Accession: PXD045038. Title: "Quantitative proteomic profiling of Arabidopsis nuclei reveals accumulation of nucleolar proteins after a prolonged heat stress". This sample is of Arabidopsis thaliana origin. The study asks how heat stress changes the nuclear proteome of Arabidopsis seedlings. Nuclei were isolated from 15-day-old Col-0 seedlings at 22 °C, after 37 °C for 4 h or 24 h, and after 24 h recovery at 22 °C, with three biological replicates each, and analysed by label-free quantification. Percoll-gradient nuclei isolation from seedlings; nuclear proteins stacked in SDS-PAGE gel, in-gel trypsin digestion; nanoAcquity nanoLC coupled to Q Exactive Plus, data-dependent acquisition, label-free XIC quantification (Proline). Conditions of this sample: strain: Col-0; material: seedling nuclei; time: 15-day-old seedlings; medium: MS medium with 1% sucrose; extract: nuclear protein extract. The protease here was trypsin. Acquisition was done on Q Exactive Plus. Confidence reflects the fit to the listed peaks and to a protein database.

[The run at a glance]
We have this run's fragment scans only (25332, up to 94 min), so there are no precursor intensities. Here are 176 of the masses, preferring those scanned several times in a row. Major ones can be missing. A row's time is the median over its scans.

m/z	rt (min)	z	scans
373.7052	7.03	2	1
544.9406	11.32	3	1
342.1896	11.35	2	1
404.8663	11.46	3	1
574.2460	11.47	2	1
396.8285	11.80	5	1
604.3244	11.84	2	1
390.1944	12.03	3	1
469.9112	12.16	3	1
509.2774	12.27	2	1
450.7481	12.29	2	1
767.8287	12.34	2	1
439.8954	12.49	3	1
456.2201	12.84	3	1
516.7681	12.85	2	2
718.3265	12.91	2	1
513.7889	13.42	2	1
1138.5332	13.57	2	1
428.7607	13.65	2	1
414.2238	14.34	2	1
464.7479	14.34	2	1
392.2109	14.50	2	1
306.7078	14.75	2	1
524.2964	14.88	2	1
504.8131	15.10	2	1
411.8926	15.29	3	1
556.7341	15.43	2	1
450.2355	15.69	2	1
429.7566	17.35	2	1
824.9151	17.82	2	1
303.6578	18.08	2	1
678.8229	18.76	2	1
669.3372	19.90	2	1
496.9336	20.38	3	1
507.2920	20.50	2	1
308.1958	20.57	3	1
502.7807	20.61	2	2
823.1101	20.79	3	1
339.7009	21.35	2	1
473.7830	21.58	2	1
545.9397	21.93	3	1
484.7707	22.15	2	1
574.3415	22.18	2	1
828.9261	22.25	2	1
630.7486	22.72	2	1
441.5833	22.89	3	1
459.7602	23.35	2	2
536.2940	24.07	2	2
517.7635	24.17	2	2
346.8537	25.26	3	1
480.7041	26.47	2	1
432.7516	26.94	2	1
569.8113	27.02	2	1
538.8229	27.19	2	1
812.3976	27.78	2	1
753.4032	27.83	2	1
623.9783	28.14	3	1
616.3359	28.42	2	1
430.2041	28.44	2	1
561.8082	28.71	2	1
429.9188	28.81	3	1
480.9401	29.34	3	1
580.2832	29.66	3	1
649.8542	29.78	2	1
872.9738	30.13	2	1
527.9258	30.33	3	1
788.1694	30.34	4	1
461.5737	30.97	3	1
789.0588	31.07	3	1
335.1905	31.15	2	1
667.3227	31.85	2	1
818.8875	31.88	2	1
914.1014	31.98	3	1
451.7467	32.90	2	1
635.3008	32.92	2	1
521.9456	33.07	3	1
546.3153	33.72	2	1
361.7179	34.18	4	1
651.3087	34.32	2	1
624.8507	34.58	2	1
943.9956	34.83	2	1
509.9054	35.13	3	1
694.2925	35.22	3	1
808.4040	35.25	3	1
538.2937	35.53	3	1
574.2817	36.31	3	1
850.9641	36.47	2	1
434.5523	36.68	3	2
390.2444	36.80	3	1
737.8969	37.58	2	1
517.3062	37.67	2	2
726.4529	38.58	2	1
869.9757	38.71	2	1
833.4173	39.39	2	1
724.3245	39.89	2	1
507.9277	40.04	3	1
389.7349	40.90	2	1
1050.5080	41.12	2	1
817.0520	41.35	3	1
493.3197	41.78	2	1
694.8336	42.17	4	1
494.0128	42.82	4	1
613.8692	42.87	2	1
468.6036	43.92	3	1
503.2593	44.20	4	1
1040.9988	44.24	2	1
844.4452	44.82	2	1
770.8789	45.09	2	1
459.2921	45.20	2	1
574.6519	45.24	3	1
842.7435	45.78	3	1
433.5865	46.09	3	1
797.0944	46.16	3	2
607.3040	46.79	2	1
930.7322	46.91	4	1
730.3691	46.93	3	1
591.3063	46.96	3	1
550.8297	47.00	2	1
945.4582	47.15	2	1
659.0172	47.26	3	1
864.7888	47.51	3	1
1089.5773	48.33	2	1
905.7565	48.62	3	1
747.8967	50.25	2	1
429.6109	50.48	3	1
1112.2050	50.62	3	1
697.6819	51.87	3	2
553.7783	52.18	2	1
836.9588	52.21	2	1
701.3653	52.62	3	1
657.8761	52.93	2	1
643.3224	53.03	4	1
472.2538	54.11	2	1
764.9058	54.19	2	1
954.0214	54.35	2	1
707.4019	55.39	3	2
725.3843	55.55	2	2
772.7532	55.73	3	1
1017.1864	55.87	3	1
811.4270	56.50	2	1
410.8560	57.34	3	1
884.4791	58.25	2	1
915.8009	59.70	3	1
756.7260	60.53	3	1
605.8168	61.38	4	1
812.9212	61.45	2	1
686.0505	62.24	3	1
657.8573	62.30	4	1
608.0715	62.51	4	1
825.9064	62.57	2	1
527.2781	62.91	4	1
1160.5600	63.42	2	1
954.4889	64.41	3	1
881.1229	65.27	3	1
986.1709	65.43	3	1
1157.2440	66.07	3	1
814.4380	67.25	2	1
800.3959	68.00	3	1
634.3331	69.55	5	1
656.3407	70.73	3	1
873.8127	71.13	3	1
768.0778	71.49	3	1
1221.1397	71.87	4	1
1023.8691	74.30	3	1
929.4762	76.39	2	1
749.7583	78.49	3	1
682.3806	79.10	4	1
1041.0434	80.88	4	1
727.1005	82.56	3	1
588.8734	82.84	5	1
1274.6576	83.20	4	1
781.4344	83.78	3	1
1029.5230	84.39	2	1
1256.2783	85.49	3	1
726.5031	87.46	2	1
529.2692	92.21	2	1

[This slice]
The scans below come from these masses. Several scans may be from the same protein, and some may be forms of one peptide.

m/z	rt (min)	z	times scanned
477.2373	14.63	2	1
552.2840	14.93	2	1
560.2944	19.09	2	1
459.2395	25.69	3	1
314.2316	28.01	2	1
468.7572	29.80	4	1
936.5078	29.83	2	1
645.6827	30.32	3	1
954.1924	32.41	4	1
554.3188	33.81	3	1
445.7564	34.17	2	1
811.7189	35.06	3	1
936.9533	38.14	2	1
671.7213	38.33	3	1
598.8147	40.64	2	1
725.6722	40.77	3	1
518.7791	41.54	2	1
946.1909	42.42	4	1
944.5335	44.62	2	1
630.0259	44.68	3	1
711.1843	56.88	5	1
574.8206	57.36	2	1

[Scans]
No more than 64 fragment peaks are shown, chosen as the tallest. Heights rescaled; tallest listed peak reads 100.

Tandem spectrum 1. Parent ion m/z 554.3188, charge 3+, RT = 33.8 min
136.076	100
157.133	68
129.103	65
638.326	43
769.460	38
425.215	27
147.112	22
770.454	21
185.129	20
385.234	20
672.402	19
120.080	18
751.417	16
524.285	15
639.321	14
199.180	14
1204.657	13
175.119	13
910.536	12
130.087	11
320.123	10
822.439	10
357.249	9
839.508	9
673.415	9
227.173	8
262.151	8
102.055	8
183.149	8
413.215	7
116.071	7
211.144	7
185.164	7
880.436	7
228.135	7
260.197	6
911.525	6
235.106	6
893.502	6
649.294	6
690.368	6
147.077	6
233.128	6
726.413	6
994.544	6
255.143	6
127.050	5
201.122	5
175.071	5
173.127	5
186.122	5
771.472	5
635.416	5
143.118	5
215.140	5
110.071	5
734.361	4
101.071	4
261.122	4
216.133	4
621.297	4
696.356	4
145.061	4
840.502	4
Assignments: 127.050 is internal GS-H2O, 136.076 is imm. Y, 145.061 is internal GS, 157.133 is a2, 175.119 is y1, 183.149 is internal PL-CO, 185.129 is b2, 211.144 is internal PL, 215.140 is internal LT, 216.133 is internal SK, 228.135 is internal LN, 262.151 is y2, 425.215 is y3, 524.285 is y4, 621.297 is y5-NH3, 638.326 is y5, 751.417 is y6, 822.439 is y7, 839.508 is b9, 893.502 is y8, 910.536 is b10, 994.544 is y9, 1204.657 is y11
Matches:
1) AIGSKPLTAALNVYSR (prob. 99%)
From: Beta-glucosidase 23 (BGLU23, Q9SR37)

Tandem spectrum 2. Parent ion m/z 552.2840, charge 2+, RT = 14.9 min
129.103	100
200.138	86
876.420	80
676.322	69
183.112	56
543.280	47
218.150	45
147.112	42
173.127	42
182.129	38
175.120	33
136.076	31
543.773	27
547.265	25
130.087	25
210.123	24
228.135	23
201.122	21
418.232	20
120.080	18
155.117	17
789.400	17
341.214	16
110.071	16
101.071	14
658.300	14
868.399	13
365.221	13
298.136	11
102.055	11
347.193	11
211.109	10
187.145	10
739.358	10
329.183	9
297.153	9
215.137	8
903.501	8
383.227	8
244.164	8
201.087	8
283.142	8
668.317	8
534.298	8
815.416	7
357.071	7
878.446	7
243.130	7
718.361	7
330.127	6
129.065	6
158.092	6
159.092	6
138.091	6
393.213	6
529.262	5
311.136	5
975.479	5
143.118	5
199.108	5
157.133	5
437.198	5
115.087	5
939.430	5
Assignments: 101.071 is a1, 102.055 is imm. E, 129.103 is y1-H2O, 130.087 is y1-NH3, 147.112 is y1, 200.138 is a2, 201.087 is internal EA, 201.122 is y2-NH3, 210.123 is b2-H2O, 211.109 is b2-NH3, 218.150 is y2, 228.135 is b2, 297.153 is b3-H2O, 298.136 is b3-NH3, 329.183 is y3-H2O, 347.193 is y3, 418.232 is y4, 529.262 is y5-H2O, 543.280 is prec-H2O++, 543.773 is prec-NH3++, 547.265 is y5, 658.300 is y6-H2O, 668.317 is b6-H2O, 676.322 is y6, 739.358 is b7-H2O, 789.400 is y7, 868.399 is b8-H2O, 876.420 is y8, 939.430 is b9-H2O
Matches:
1) QVSIEEAEAK (prob. 99%)
From: Ras-related protein RABH1b (RABH1B, O80501)

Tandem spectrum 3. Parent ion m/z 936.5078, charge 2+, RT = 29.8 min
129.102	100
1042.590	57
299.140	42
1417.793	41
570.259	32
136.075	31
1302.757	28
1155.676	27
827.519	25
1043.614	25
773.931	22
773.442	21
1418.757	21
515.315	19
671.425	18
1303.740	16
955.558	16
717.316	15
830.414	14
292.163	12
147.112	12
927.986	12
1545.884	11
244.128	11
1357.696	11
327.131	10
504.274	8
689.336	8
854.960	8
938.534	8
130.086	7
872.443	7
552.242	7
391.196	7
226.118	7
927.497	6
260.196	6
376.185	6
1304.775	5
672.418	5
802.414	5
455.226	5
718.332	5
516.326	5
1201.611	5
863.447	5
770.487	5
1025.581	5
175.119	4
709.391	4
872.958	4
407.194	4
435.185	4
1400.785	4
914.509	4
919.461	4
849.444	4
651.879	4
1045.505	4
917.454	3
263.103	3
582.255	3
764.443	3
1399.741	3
Assignments: 129.102 is y1-H2O, 130.086 is y1-NH3, 136.075 is imm. Y, 147.112 is y1, 244.128 is internal KD, 260.196 is y2, 263.103 is internal DF, 292.163 is internal YK, 299.140 is a2, 327.131 is b2, 376.185 is internal DFL, 391.196 is internal KDF, 407.194 is internal YKD, 455.226 is b3, 515.315 is y5, 552.242 is b4-H2O, 570.259 is b4, 651.879 is y12++, 671.425 is y6, 709.391 is y13++, 717.316 is b5, 764.443 is y14-H2O++, 770.487 is y7, 773.442 is y14++, 802.414 is a6, 827.519 is y8, 830.414 is b6, 854.960 is y15++, 863.447 is b15++, 917.454 is b7, 927.497 is prec-H2O++, 927.986 is prec-NH3++, 938.534 is y9-NH3, 955.558 is y9, 1025.581 is y10-NH3, 1042.590 is y10, 1045.505 is b8, 1155.676 is y11, 1201.611 is b10, 1302.757 is y12, 1357.696 is b11, 1399.741 is y13-H2O, 1417.793 is y13, 1545.884 is y14
Matches:
1) YYKDFLSQGVRPSALK (prob. 99%)
From: Beta-glucosidase 23 (BGLU23, Q9SR37)

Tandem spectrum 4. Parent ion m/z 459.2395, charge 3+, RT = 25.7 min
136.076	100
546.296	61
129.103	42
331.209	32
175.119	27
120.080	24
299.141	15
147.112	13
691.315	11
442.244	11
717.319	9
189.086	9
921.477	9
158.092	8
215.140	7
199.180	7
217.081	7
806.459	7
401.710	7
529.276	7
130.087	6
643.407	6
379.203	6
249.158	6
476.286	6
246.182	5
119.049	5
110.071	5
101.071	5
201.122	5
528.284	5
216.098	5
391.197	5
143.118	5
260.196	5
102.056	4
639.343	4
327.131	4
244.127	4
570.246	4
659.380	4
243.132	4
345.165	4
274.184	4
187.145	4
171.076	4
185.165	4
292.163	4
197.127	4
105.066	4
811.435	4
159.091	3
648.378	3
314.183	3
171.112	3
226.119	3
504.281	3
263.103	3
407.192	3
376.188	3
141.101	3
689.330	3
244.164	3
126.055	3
Compared with scan 3, the neutral mass is about 496.30 Da lighter. Shared peaks include that scan's b2, b4 and b5. Moved by the same mass: scan 3's y6 to 175.119 (y1 here), y7 to 274.184 (y2 here), y8 to 331.209 (y3 here), y10 to 546.296 (y5 here), y11 to 659.380 (y6 here).
Assignments: 101.071 is imm. Q, 120.080 is imm. F, 136.076 is imm. Y, 158.092 is y1-NH3, 175.119 is y1, 201.122 is internal LS, 216.098 is internal SQ, 244.127 is internal KD, 263.103 is internal DF, 274.184 is y2, 292.163 is internal YK, 299.141 is a2, 314.183 is y3-NH3, 327.131 is b2, 331.209 is y3, 391.197 is internal KDF, 407.192 is b6-NH3++, 442.244 is y4-NH3, 504.281 is internal KDFL, 528.284 is y5-H2O, 529.276 is y5-NH3, 546.296 is y5, 570.246 is b4, 659.380 is y6, 689.330 is a5, 717.319 is b5, 806.459 is y7, 921.477 is y8
Matches:
1) YYKDFLSQGVR (prob. 99%)
From: Beta-glucosidase 23 (BGLU23, Q9SR37)

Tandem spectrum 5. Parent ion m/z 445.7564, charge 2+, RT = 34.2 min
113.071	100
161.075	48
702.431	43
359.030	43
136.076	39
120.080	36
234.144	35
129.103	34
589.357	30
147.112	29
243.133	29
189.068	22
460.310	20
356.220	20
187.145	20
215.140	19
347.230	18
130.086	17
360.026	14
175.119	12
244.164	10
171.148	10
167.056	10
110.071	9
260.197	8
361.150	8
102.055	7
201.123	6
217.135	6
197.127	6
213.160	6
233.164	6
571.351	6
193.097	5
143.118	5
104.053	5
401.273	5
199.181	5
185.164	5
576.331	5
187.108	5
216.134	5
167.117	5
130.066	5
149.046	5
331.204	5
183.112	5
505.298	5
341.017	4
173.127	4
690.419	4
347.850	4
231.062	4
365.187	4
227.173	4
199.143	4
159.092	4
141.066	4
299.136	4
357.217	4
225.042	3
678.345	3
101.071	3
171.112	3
Assignments: 102.055 is imm. E, 104.053 is imm. M, 129.103 is y1-H2O, 130.086 is y1-NH3, 147.112 is y1, 161.075 is a2, 189.068 is b2, 216.134 is y2-H2O, 234.144 is y2, 347.230 is y3, 460.310 is y4, 571.351 is y5-H2O, 589.357 is y5, 702.431 is y6
Matches:
1) GMLEIISK (prob. 99%)
From: Small ribosomal subunit protein mL104 (rPPR9) (PNM1, Q9FME4)

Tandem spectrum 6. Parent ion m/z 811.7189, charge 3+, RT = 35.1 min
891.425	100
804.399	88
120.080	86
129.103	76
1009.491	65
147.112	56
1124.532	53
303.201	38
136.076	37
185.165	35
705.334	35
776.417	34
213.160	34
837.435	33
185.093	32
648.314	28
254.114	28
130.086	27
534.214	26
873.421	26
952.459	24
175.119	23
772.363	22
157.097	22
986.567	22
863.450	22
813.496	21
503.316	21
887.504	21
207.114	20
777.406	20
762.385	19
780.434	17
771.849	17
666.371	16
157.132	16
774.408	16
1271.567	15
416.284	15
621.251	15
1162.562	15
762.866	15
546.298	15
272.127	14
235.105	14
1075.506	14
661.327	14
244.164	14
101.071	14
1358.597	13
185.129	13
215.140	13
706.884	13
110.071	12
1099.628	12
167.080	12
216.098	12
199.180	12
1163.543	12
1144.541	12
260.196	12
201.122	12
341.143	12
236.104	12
Assignments: 101.071 is imm. Q, 120.080 is imm. F, 129.103 is y1-H2O, 130.086 is y1-NH3, 136.076 is imm. Y, 147.112 is y1, 157.097 is internal GV, 167.080 is internal SP-H2O, 185.093 is internal SP, 201.122 is internal SI, 207.114 is internal SF-CO, 235.105 is internal SF, 303.201 is y3, 416.284 is y4, 503.316 is y5, 534.214 is internal PSSFD, 648.314 is b5, 666.371 is y6, 705.334 is b6, 762.866 is y15-H2O++, 771.849 is y15++, 780.434 is y7, 804.399 is b7, 837.435 is y8, 873.421 is b8-H2O, 891.425 is b8, 952.459 is y9, 1009.491 is y10, 1075.506 is b10, 1124.532 is y11, 1144.541 is b11-H2O, 1162.562 is b11, 1271.567 is y12, 1358.597 is y13
Matches:
1) TRDFQGVSPSSFDGN[Deamidated]GNYSIGVK (prob. 98%)
From: Large ribosomal subunit protein uL5c (RPL5, O04603)

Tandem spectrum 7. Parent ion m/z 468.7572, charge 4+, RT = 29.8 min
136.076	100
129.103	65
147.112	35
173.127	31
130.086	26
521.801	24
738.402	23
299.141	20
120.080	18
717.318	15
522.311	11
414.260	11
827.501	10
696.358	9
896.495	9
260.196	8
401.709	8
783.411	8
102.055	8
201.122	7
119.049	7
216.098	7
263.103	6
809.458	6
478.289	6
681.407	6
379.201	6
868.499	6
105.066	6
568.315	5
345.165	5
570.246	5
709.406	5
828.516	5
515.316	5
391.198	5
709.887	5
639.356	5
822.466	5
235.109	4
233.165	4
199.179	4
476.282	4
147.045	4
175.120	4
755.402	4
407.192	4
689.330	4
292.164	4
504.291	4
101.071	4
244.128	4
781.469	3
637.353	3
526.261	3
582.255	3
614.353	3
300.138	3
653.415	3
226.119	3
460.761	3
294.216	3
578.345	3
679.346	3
Same neutral mass as scan 3, in a different charge state and at about the same time. The peaks in common include that scan's b4, b5, y1, y2, y5, y8 and y13++.
Assignments: 101.071 is imm. Q, 120.080 is imm. F, 129.103 is y1-H2O, 130.086 is y1-NH3, 136.076 is imm. Y, 147.112 is y1, 201.122 is y4-NH3++, 216.098 is internal SQ, 235.109 is internal DF-CO, 244.128 is internal KD, 260.196 is y2, 263.103 is internal DF, 292.164 is internal YK, 299.141 is a2, 391.198 is internal KDF, 407.192 is b6-NH3++, 414.260 is y8++, 478.289 is y9++, 515.316 is y5, 521.801 is y10++, 570.246 is b4, 578.345 is y11++, 653.415 is y6-H2O, 679.346 is b11++, 689.330 is a5, 709.406 is y13++, 717.318 is b5, 827.501 is y8
Matches:
1) YYKDFLSQGVRPSALK (prob. 99%)
From: Beta-glucosidase 23 (BGLU23, Q9SR37)

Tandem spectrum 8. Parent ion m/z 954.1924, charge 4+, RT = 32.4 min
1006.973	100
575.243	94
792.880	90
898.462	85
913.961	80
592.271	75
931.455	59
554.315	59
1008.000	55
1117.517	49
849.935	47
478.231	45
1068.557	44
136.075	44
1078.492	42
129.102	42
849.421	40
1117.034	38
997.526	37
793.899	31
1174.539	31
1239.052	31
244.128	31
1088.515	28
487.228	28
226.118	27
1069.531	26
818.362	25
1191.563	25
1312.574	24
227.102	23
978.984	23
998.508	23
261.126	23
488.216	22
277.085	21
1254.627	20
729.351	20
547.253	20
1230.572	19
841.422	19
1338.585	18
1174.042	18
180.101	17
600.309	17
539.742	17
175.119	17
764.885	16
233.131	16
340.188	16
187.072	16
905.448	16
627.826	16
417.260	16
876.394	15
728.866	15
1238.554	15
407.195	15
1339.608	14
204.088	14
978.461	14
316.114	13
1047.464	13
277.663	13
Assignments: 129.102 is y1-H2O, 136.075 is imm. Y, 187.072 is internal GE, 226.118 is b2-H2O, 227.102 is b2-NH3, 233.131 is internal IM[Oxidation]-CO, 244.128 is b2, 261.126 is internal IM[Oxidation], 277.085 is internal M[Oxidation]E, 277.663 is y4++, 316.114 is internal GEE, 340.188 is internal PEI, 407.195 is b3, 417.260 is y3, 478.231 is b4, 539.742 is b9++, 554.315 is y4, 575.243 is b5-NH3, 592.271 is b5, 600.309 is internal PEIM[Oxidation]I, 627.826 is y12++, 728.866 is y14++, 792.880 is y16++, 818.362 is b7, 841.422 is y7, 849.421 is y17++, 898.462 is y8, 905.448 is y18-NH3++, 913.961 is y18++, 931.455 is b8, 978.461 is y19++, 997.526 is y9, 1006.973 is y20++, 1068.557 is y10, 1078.492 is b9, 1088.515 is y21++, 1117.034 is y22++, 1174.042 is y23++, 1174.539 is b10-NH3, 1191.563 is b10, 1238.554 is y24++, 1239.052 is y24++ M+1, 1338.585 is b11
Matches:
1) DKYANPEIM[Oxidation]IM[Oxidation]ENGYGEELGASDSVAVGTADHNRK (prob. 99%)
From: Beta-glucosidase 23 (BGLU23, Q9SR37)

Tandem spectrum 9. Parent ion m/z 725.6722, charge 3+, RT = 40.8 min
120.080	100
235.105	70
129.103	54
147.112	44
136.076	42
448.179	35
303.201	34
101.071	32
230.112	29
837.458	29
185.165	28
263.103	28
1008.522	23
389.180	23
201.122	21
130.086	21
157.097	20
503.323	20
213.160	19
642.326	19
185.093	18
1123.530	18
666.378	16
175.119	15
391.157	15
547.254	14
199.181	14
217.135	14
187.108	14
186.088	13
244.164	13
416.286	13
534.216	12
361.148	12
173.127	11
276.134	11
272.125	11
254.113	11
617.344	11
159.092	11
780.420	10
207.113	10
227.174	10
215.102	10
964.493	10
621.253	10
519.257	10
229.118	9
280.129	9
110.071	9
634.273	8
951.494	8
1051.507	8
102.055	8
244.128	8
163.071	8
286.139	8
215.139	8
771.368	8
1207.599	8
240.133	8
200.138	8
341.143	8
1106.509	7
Against scan 6, the neutral mass is about 258.14 Da lighter. Shared peaks include scan 6's y1, y3, y4, y5, y6 and y7.
Assignments: 101.071 is imm. Q, 120.080 is imm. F, 129.103 is y1-H2O, 130.086 is y1-NH3, 136.076 is imm. Y, 147.112 is y1, 157.097 is internal GV, 173.127 is internal SI-CO, 185.093 is internal SP, 186.088 is internal QG, 187.108 is internal VS, 201.122 is internal SI, 235.105 is a2, 244.128 is internal GVS, 254.113 is internal SPS-H2O, 263.103 is b2, 272.125 is internal SPS, 276.134 is internal FQ, 303.201 is y3, 391.157 is b3, 416.286 is y4, 448.179 is b4, 503.323 is y5, 519.257 is a5, 534.216 is internal PSSFD, 547.254 is b5, 634.273 is b6, 666.378 is y6, 771.368 is y15++, 780.420 is y7, 837.458 is y8, 951.494 is y9, 1008.522 is y10, 1106.509 is y11-NH3, 1123.530 is y11
Matches:
1) DFQGVSPSSFDGNGNYSIGVK (prob. 99%)
From: Large ribosomal subunit protein uL5c (RPL5, O04603)

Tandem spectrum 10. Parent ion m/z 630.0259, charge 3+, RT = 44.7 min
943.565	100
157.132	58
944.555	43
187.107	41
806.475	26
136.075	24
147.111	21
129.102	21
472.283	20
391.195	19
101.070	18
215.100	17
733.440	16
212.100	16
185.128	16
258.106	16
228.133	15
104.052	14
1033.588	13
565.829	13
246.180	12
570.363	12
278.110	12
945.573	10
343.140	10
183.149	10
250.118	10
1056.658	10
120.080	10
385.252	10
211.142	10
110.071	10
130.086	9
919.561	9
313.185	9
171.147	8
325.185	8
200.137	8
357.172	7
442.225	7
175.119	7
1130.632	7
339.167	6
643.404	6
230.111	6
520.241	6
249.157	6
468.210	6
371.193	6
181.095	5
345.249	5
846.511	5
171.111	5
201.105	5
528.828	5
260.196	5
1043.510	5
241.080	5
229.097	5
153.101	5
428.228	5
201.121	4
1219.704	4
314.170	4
Assignments: 101.070 is imm. Q, 136.075 is imm. Y, 157.132 is a2, 175.119 is y1, 185.128 is b2, 313.185 is b3, 357.172 is internal ELN, 385.252 is y3, 391.195 is internal LNY, 442.225 is b4, 472.283 is y8++, 528.828 is y9++, 570.363 is y5, 733.440 is y6, 846.511 is y7, 943.565 is y8, 1056.658 is y9, 1219.704 is y10
Matches:
1) AIQELNYIPLYGKPIR (prob. 99%)
From: Polyadenylate-binding protein 2 (PAB2, P42731)

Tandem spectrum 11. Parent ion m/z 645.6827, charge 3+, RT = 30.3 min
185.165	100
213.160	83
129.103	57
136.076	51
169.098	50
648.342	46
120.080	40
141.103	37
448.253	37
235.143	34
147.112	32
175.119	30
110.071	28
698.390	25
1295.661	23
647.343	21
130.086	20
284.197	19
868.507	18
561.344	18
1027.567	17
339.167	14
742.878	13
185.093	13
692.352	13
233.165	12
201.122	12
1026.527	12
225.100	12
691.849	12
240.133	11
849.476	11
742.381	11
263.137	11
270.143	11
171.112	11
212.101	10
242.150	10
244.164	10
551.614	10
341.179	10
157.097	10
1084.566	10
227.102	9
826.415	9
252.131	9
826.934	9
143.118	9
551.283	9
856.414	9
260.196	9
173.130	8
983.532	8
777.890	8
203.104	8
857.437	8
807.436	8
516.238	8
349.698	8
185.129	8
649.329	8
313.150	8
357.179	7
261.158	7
Assignments: 110.071 is imm. H, 141.103 is internal AP-CO, 143.118 is internal GI-CO, 157.097 is internal SP-CO, 169.098 is internal AP, 171.112 is internal GI, 173.130 is internal IS-CO, 175.119 is y1, 185.093 is internal SP, 185.129 is internal IA, 185.165 is a2, 201.122 is internal IS, 212.101 is internal PN, 213.160 is b2, 240.133 is internal APA, 270.143 is internal PAT, 284.197 is b3, 313.150 is internal PNT, 349.698 is y6++, 357.179 is internal PATS, 448.253 is y4, 551.283 is y16+++, 551.614 is y16+++ M+1, 561.344 is y5, 648.342 is y12++, 691.849 is y13++, 692.352 is y13++ M+1, 698.390 is y6, 742.381 is y14++, 742.878 is y14++ M+1, 777.890 is y15++, 826.415 is y16++, 868.507 is y8, 983.532 is y9, 1084.566 is y10, 1295.661 is y12
Matches:
1) VIAPATSPNTDGIHISVSR (prob. 99%)
From: Probable polygalacturonase At1g80170 (At1g80170, Q94AJ5)

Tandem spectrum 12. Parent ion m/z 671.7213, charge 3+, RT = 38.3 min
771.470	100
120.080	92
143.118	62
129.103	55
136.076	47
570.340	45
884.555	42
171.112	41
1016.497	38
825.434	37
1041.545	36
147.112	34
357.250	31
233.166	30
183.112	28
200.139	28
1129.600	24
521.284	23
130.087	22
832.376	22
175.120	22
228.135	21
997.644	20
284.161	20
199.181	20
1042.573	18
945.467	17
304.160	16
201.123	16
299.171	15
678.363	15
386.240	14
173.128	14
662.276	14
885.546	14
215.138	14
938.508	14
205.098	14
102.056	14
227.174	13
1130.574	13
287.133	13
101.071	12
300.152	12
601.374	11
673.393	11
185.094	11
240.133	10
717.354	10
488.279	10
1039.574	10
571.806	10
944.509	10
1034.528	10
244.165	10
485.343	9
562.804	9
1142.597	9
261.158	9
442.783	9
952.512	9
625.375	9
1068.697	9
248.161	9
Assignments: 101.071 is imm. Q, 102.056 is imm. E, 129.103 is y1-H2O, 130.087 is y1-NH3, 143.118 is a2, 147.112 is y1, 171.112 is b2, 287.133 is internal TGQ, 300.152 is b3, 357.250 is y3, 386.240 is y7++, 442.783 is y8++, 485.343 is y4, 717.354 is b7, 771.470 is y7, 832.376 is b8, 884.555 is y8, 945.467 is b9, 952.512 is b10-CH4SO, 997.644 is y9, 1016.497 is b10, 1068.697 is y10, 1129.600 is b11
Matches:
1) GLEAAM[Oxidation]KDIALITGQKPIK (prob. 99%)
From: Large ribosomal subunit protein uL5c (RPL5, O04603)

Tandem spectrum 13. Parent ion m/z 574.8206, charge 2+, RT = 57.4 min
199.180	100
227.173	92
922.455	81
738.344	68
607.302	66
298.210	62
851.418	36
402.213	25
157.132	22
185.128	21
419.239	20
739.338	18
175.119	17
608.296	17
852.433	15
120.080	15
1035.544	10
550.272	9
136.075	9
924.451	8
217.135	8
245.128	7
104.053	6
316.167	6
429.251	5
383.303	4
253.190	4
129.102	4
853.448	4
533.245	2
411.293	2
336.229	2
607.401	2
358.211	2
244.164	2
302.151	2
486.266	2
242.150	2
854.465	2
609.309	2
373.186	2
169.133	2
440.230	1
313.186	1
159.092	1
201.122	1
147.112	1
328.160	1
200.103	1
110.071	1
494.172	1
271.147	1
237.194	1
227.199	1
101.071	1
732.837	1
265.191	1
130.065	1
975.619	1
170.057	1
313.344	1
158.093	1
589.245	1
Assignments: 104.053 is imm. M, 120.080 is imm. F, 157.132 is internal LA-CO, 158.093 is y1-NH3, 175.119 is y1, 185.128 is internal LA, 199.180 is a2, 217.135 is internal LM-CO, 227.173 is b2, 245.128 is internal LM, 298.210 is b3, 302.151 is internal LMG, 316.167 is internal ALM, 373.186 is internal ALMG, 402.213 is y3-NH3, 411.293 is b4, 419.239 is y3, 429.251 is internal LALM, 533.245 is y4-NH3, 550.272 is y4, 607.302 is y5, 738.344 is y6, 851.418 is y7, 922.455 is y8, 1035.544 is y9
Matches:
1) LLALMGMPFR (prob. 99%)
From: Large ribosomal subunit protein uL5c (RPL5, O04603)

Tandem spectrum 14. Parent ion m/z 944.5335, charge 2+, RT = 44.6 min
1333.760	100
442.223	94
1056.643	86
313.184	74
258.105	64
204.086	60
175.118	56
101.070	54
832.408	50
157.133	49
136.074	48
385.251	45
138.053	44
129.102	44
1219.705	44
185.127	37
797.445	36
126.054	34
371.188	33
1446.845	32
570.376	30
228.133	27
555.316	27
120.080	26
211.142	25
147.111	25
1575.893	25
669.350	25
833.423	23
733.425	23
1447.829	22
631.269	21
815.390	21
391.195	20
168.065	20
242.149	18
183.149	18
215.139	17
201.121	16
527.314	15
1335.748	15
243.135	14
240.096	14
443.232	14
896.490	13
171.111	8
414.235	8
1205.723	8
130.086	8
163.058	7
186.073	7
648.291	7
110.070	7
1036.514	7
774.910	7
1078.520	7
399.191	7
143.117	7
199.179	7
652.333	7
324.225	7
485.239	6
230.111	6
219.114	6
Same neutral mass as scan 10, in a different charge state and at about the same time. The peaks in common include that scan's b3, b4, y1, y3, y5, y6, y9 and y10.
Assignments: 101.070 is imm. Q, 136.074 is imm. Y, 157.133 is a2, 175.118 is y1, 183.149 is internal IP-CO, 185.127 is b2, 211.142 is internal IP, 228.133 is internal LN, 230.111 is internal QE-CO, 240.096 is internal QE-H2O, 242.149 is internal IQ, 258.105 is internal QE, 313.184 is b3, 324.225 is internal IPL, 371.188 is internal IQE, 385.251 is y3, 391.195 is internal LNY, 442.223 is b4, 527.314 is a5, 555.316 is b5, 570.376 is y5, 652.333 is b6-NH3, 669.350 is b6, 733.425 is y6, 815.390 is b7-NH3, 832.408 is b7, 1056.643 is y9, 1219.705 is y10, 1333.760 is y11, 1446.845 is y12, 1575.893 is y13
Matches:
1) AIQELNYIPLYGKPIR (prob. 99%)
From: Polyadenylate-binding protein 2 (PAB2, P42731)

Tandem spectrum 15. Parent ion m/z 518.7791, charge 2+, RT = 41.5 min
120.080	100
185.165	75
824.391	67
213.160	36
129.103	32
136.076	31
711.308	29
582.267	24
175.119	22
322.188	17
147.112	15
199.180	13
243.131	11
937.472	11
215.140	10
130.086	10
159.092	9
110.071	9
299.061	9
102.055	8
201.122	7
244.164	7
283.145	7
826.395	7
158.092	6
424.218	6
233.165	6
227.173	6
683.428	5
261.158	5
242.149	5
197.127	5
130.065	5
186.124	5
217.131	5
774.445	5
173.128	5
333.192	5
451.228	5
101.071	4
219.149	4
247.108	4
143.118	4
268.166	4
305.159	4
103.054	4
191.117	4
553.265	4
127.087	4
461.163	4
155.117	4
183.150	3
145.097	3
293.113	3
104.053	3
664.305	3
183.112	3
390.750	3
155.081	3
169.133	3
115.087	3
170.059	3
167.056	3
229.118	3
Assignments: 102.055 is imm. E, 104.053 is imm. M, 120.080 is imm. F, 158.092 is y1-NH3, 175.119 is y1, 185.165 is a2, 199.180 is internal LL-CO, 213.160 is b2, 215.140 is internal LE-CO, 227.173 is internal LL, 243.131 is internal LE, 305.159 is y2-NH3, 322.188 is y2, 451.228 is y3, 582.267 is y4, 711.308 is y5, 824.391 is y6, 937.472 is y7
Matches:
1) VLLEMEFR (prob. 99%)
From: Small ribosomal subunit protein mL104 (rPPR9) (PNM1, Q9FME4)

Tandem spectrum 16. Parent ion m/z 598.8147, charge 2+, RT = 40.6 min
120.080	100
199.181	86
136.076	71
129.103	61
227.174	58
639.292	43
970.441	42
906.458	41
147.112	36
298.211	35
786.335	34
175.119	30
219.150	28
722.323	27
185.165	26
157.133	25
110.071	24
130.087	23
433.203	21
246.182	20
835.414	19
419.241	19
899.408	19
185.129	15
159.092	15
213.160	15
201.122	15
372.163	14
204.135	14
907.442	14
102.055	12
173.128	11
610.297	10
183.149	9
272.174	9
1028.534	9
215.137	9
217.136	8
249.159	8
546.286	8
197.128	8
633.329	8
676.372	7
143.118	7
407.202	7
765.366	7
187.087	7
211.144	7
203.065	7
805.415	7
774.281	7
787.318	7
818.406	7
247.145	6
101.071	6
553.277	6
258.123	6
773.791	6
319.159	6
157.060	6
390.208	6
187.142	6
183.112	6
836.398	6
Relative to scan 13, this peptide measures about 47.99 Da heavier. The peaks in common include scan 13's b2, b3, y1 and y3. Moved by the same mass: that scan's y6 to 786.335, y7 to 899.408, y8 to 970.441.
Assignments: 120.080 is imm. F, 175.119 is y1, 199.181 is a2, 227.174 is b2, 298.211 is b3, 419.241 is y3, 639.292 is y5, 722.323 is y6-CH4SO, 786.335 is y6, 835.414 is y7-CH4SO, 899.408 is y7, 970.441 is y8
Matches:
1) LLALM[Oxidation]GM[Dioxidation]PFR (prob. 90%)
From: Large ribosomal subunit protein uL5c (RPL5, O04603)

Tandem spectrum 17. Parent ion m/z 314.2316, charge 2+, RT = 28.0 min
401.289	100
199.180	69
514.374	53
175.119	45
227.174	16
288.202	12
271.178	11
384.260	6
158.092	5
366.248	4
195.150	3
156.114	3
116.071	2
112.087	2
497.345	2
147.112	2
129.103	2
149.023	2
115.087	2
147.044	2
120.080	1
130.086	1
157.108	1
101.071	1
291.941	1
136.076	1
Assignments: no ion series assigned
Matches: unassigned

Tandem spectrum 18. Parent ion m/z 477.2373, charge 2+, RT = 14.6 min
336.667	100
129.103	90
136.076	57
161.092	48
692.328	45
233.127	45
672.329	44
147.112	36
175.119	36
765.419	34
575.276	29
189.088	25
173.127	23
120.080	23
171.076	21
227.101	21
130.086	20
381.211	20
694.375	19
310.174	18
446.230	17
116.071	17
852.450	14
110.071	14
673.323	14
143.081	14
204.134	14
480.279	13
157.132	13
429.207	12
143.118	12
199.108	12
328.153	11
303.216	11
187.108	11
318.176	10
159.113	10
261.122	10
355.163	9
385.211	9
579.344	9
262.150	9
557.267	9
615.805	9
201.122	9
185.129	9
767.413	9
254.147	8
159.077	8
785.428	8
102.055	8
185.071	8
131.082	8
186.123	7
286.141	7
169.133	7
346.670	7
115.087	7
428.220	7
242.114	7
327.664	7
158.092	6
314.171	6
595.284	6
Assignments: 102.055 is imm. E, 129.103 is y1-H2O, 130.086 is y1-NH3, 147.112 is y1, 186.123 is y2-H2O, 187.108 is y2-NH3, 204.134 is y2, 254.147 is a3, 318.176 is y3, 327.664 is y6-H2O++, 328.153 is y6-NH3++, 336.667 is y6++, 355.163 is internal PEQ, 428.220 is y4-H2O, 429.207 is y4-NH3, 446.230 is y4, 557.267 is y5-H2O, 575.276 is y5, 672.329 is y6
Matches:
1) [Gln->pyro-Glu]-QGLPEQNGK (prob. 99%)
From: Photosystem I reaction center subunit V, chloroplastic (PSAG, Q9S7N7)

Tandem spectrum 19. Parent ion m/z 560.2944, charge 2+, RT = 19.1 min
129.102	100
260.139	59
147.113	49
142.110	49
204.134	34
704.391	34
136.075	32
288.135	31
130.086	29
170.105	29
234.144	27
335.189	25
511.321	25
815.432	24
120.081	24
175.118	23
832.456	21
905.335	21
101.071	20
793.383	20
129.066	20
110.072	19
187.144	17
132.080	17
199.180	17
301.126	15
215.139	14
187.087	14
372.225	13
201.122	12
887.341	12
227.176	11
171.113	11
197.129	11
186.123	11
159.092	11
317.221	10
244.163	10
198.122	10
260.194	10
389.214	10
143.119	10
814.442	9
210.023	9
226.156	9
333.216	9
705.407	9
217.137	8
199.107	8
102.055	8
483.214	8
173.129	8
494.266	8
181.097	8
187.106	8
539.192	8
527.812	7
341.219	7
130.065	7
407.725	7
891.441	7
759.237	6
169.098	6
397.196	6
Assignments: 101.071 is imm. Q, 129.102 is y1-H2O, 130.086 is y1-NH3, 147.113 is y1, 159.092 is imm. W, 234.144 is y2, 260.139 is a2, 288.135 is b2, 333.216 is y3, 407.725 is y9-H2O++, 704.391 is y8, 814.442 is y9-H2O, 815.432 is y9-NH3, 832.456 is y9
Matches:
1) TWQGGSGLVSK (prob. 99%)
From: Probable polygalacturonase At1g80170 (At1g80170, Q94AJ5)

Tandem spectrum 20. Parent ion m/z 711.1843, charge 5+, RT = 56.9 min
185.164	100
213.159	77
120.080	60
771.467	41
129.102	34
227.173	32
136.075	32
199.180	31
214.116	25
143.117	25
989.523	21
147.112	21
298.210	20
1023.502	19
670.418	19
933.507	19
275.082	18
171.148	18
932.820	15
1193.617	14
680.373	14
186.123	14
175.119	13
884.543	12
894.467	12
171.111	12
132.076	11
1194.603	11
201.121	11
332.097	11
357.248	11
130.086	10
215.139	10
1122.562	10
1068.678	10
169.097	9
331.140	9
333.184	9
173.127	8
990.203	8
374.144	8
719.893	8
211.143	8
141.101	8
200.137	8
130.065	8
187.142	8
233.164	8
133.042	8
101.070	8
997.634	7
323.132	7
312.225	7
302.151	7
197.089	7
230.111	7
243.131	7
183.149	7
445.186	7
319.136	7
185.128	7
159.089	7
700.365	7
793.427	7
Relative to scan 12, this peptide measures about 1538.74 Da heavier. Shared peaks include that scan's y1, y3, y7, y8, y9 and y10.
Assignments: 101.070 is imm. Q, 129.102 is y1-H2O, 130.086 is y1-NH3, 133.042 is imm. C(cam), 147.112 is y1, 185.164 is a2, 213.159 is b2, 298.210 is internal IAL, 312.225 is b3, 331.140 is internal C[Carbamidomethyl]GI, 332.097 is internal NC[Carbamidomethyl]G, 357.248 is y3, 374.144 is internal VNC[Carbamidomethyl], 445.186 is internal NC[Carbamidomethyl]GI, 670.418 is y6, 771.467 is y7, 884.543 is y8, 932.820 is y27+++, 989.523 is y29+++, 997.634 is y9, 1068.678 is y10
Matches:
1) IVVNC[Carbamidomethyl]GIGDAAQNDKGLEAAMKDIALITGQKPIK (prob. 90%)
From: Large ribosomal subunit protein uL5c (RPL5, O04603)

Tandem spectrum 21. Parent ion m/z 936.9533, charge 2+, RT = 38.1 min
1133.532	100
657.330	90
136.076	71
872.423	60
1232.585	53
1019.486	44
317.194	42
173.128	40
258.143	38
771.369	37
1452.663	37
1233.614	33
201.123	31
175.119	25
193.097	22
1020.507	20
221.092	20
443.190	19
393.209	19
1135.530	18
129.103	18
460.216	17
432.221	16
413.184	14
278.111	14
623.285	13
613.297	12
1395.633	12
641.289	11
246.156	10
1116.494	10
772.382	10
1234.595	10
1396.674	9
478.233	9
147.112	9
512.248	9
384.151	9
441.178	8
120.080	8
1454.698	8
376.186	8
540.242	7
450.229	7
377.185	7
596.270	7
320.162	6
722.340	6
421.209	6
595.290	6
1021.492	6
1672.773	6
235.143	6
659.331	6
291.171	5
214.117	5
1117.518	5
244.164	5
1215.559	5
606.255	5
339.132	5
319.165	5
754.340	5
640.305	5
Assignments: 120.080 is imm. F, 136.076 is imm. Y, 173.128 is a2, 175.119 is y1, 193.097 is internal GY-CO, 201.123 is b2, 214.117 is internal VN, 221.092 is internal GY, 246.156 is y2, 258.143 is b3, 278.111 is internal GYG, 317.194 is y3, 320.162 is internal GYV, 421.209 is b4, 432.221 is y4, 441.178 is internal GYGY, 460.216 is b5-H2O, 478.233 is b5, 613.297 is a6, 623.285 is b6-H2O, 640.305 is y6-NH3, 641.289 is b6, 657.330 is y6, 722.340 is b7-H2O, 754.340 is y7-NH3, 771.369 is y7, 872.423 is y8, 1019.486 is y9, 1116.494 is y10-NH3, 1133.532 is y10, 1215.559 is y11-NH3, 1232.585 is y11, 1452.663 is y13, 1672.773 is y15
Matches:
1) SLGYGYVNFTNPQDAAR (prob. 99%)
From: Polyadenylate-binding protein 2 (PAB2, P42731)

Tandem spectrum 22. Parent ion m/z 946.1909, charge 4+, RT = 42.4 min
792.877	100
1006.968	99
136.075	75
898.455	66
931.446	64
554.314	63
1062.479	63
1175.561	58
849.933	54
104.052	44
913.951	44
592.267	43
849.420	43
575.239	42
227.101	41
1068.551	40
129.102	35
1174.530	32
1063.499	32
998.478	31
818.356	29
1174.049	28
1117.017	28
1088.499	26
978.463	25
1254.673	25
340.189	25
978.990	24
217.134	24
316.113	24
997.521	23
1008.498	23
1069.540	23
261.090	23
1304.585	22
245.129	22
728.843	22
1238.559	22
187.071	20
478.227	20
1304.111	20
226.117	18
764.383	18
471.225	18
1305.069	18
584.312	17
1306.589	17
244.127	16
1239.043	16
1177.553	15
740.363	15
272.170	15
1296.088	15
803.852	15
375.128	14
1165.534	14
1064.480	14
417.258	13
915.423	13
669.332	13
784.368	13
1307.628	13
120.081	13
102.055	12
Relative to scan 8, the neutral mass is about 32.01 Da lighter. Shared peaks include scan 8's y17++, y18++, y19++, y20++, y21++, y22++, y23++ and y24++. Shifted by that mass: that scan's b11 to 1306.589.
Assignments: 102.055 is imm. E, 104.052 is imm. M, 129.102 is y1-H2O, 136.075 is imm. Y, 187.071 is internal GE, 217.134 is internal IM-CO, 226.117 is b2-H2O, 227.101 is b2-NH3, 244.127 is b2, 245.129 is internal IM, 261.090 is internal ME, 316.113 is internal GEE, 375.128 is internal MEN, 417.258 is y3, 471.225 is internal PEIM, 478.227 is b4, 554.314 is y4, 575.239 is b5-NH3, 584.312 is y11++, 592.267 is b5, 669.332 is y5, 728.843 is y14++, 740.363 is y6, 764.383 is y15++, 784.368 is y16-NH3++, 792.877 is y16++, 803.852 is b14++, 818.356 is b7, 849.420 is y17++, 898.455 is y8, 913.951 is y18++, 931.446 is b8, 978.463 is y19++, 997.521 is y9, 998.478 is y20-NH3++, 1006.968 is y20++, 1062.479 is b9, 1068.551 is y10, 1088.499 is y21++, 1117.017 is y22++, 1165.534 is y23-NH3++, 1174.049 is y23++, 1175.561 is b10, 1238.559 is y24++, 1254.673 is y12, 1304.111 is y25++, 1306.589 is b11
Matches:
1) DKYANPEIMIMENGYGEELGASDSVAVGTADHNRK (prob. 99%)
From: Beta-glucosidase 23 (BGLU23, Q9SR37)

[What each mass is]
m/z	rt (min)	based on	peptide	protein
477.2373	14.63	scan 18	[Gln->pyro-Glu]-QGLPEQNGK	PSAG
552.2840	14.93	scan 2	QVSIEEAEAK	RABH1B
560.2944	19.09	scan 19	TWQGGSGLVSK	At1g80170
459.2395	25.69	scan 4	YYKDFLSQGVR	BGLU23
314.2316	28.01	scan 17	unassigned	-
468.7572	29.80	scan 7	YYKDFLSQGVRPSALK	BGLU23
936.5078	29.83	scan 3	YYKDFLSQGVRPSALK	BGLU23
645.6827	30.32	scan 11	VIAPATSPNTDGIHISVSR	At1g80170
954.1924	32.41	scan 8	DKYANPEIM[Oxidation]IM[Oxidation]ENGYGEELGASDSVAVGTADHNRK	BGLU23
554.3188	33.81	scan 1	AIGSKPLTAALNVYSR	BGLU23
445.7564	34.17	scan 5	GMLEIISK	PNM1
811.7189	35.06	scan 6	TRDFQGVSPSSFDGN[Deamidated]GNYSIGVK	RPL5
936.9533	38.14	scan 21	SLGYGYVNFTNPQDAAR	PAB2
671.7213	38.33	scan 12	GLEAAM[Oxidation]KDIALITGQKPIK	RPL5
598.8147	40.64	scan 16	LLALM[Oxidation]GM[Dioxidation]PFR	RPL5
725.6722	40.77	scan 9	DFQGVSPSSFDGNGNYSIGVK	RPL5
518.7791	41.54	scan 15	VLLEMEFR	PNM1
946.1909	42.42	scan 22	DKYANPEIMIMENGYGEELGASDSVAVGTADHNRK	BGLU23
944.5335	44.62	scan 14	AIQELNYIPLYGKPIR	PAB2
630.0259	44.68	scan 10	AIQELNYIPLYGKPIR	PAB2
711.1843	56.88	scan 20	IVVNC[Carbamidomethyl]GIGDAAQNDKGLEAAMKDIALITGQKPIK	RPL5
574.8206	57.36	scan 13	LLALMGMPFR	RPL5

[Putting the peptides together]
- Scans 1, 3, 4, 7, 8 and 22: 4 peptides of Beta-glucosidase 23 (BGLU23, Q9SR37). These scans cover residues 381-396, 407-441 and 505-520 of its 524 residues.
- Scans 5 and 15: 2 peptides of Small ribosomal subunit protein mL104 (rPPR9) (PNM1, Q9FME4). These scans cover residues 161-168 and 309-316 of its 521 residues.
- Scans 6, 9, 12, 13, 16 and 20: 5 peptides of Large ribosomal subunit protein uL5c (RPL5, O04603). These scans cover residues 89-122, 166-188 and 224-233 of its 262 residues.
- Scans 10, 14 and 21: 2 peptides of Polyadenylate-binding protein 2 (PAB2, P42731). These scans cover residues 76-108 of its 629 residues.
- Scans 11 and 19: 2 peptides of Probable polygalacturonase At1g80170 (At1g80170, Q94AJ5). These scans cover residues 218-236 and 309-319 of its 444 residues.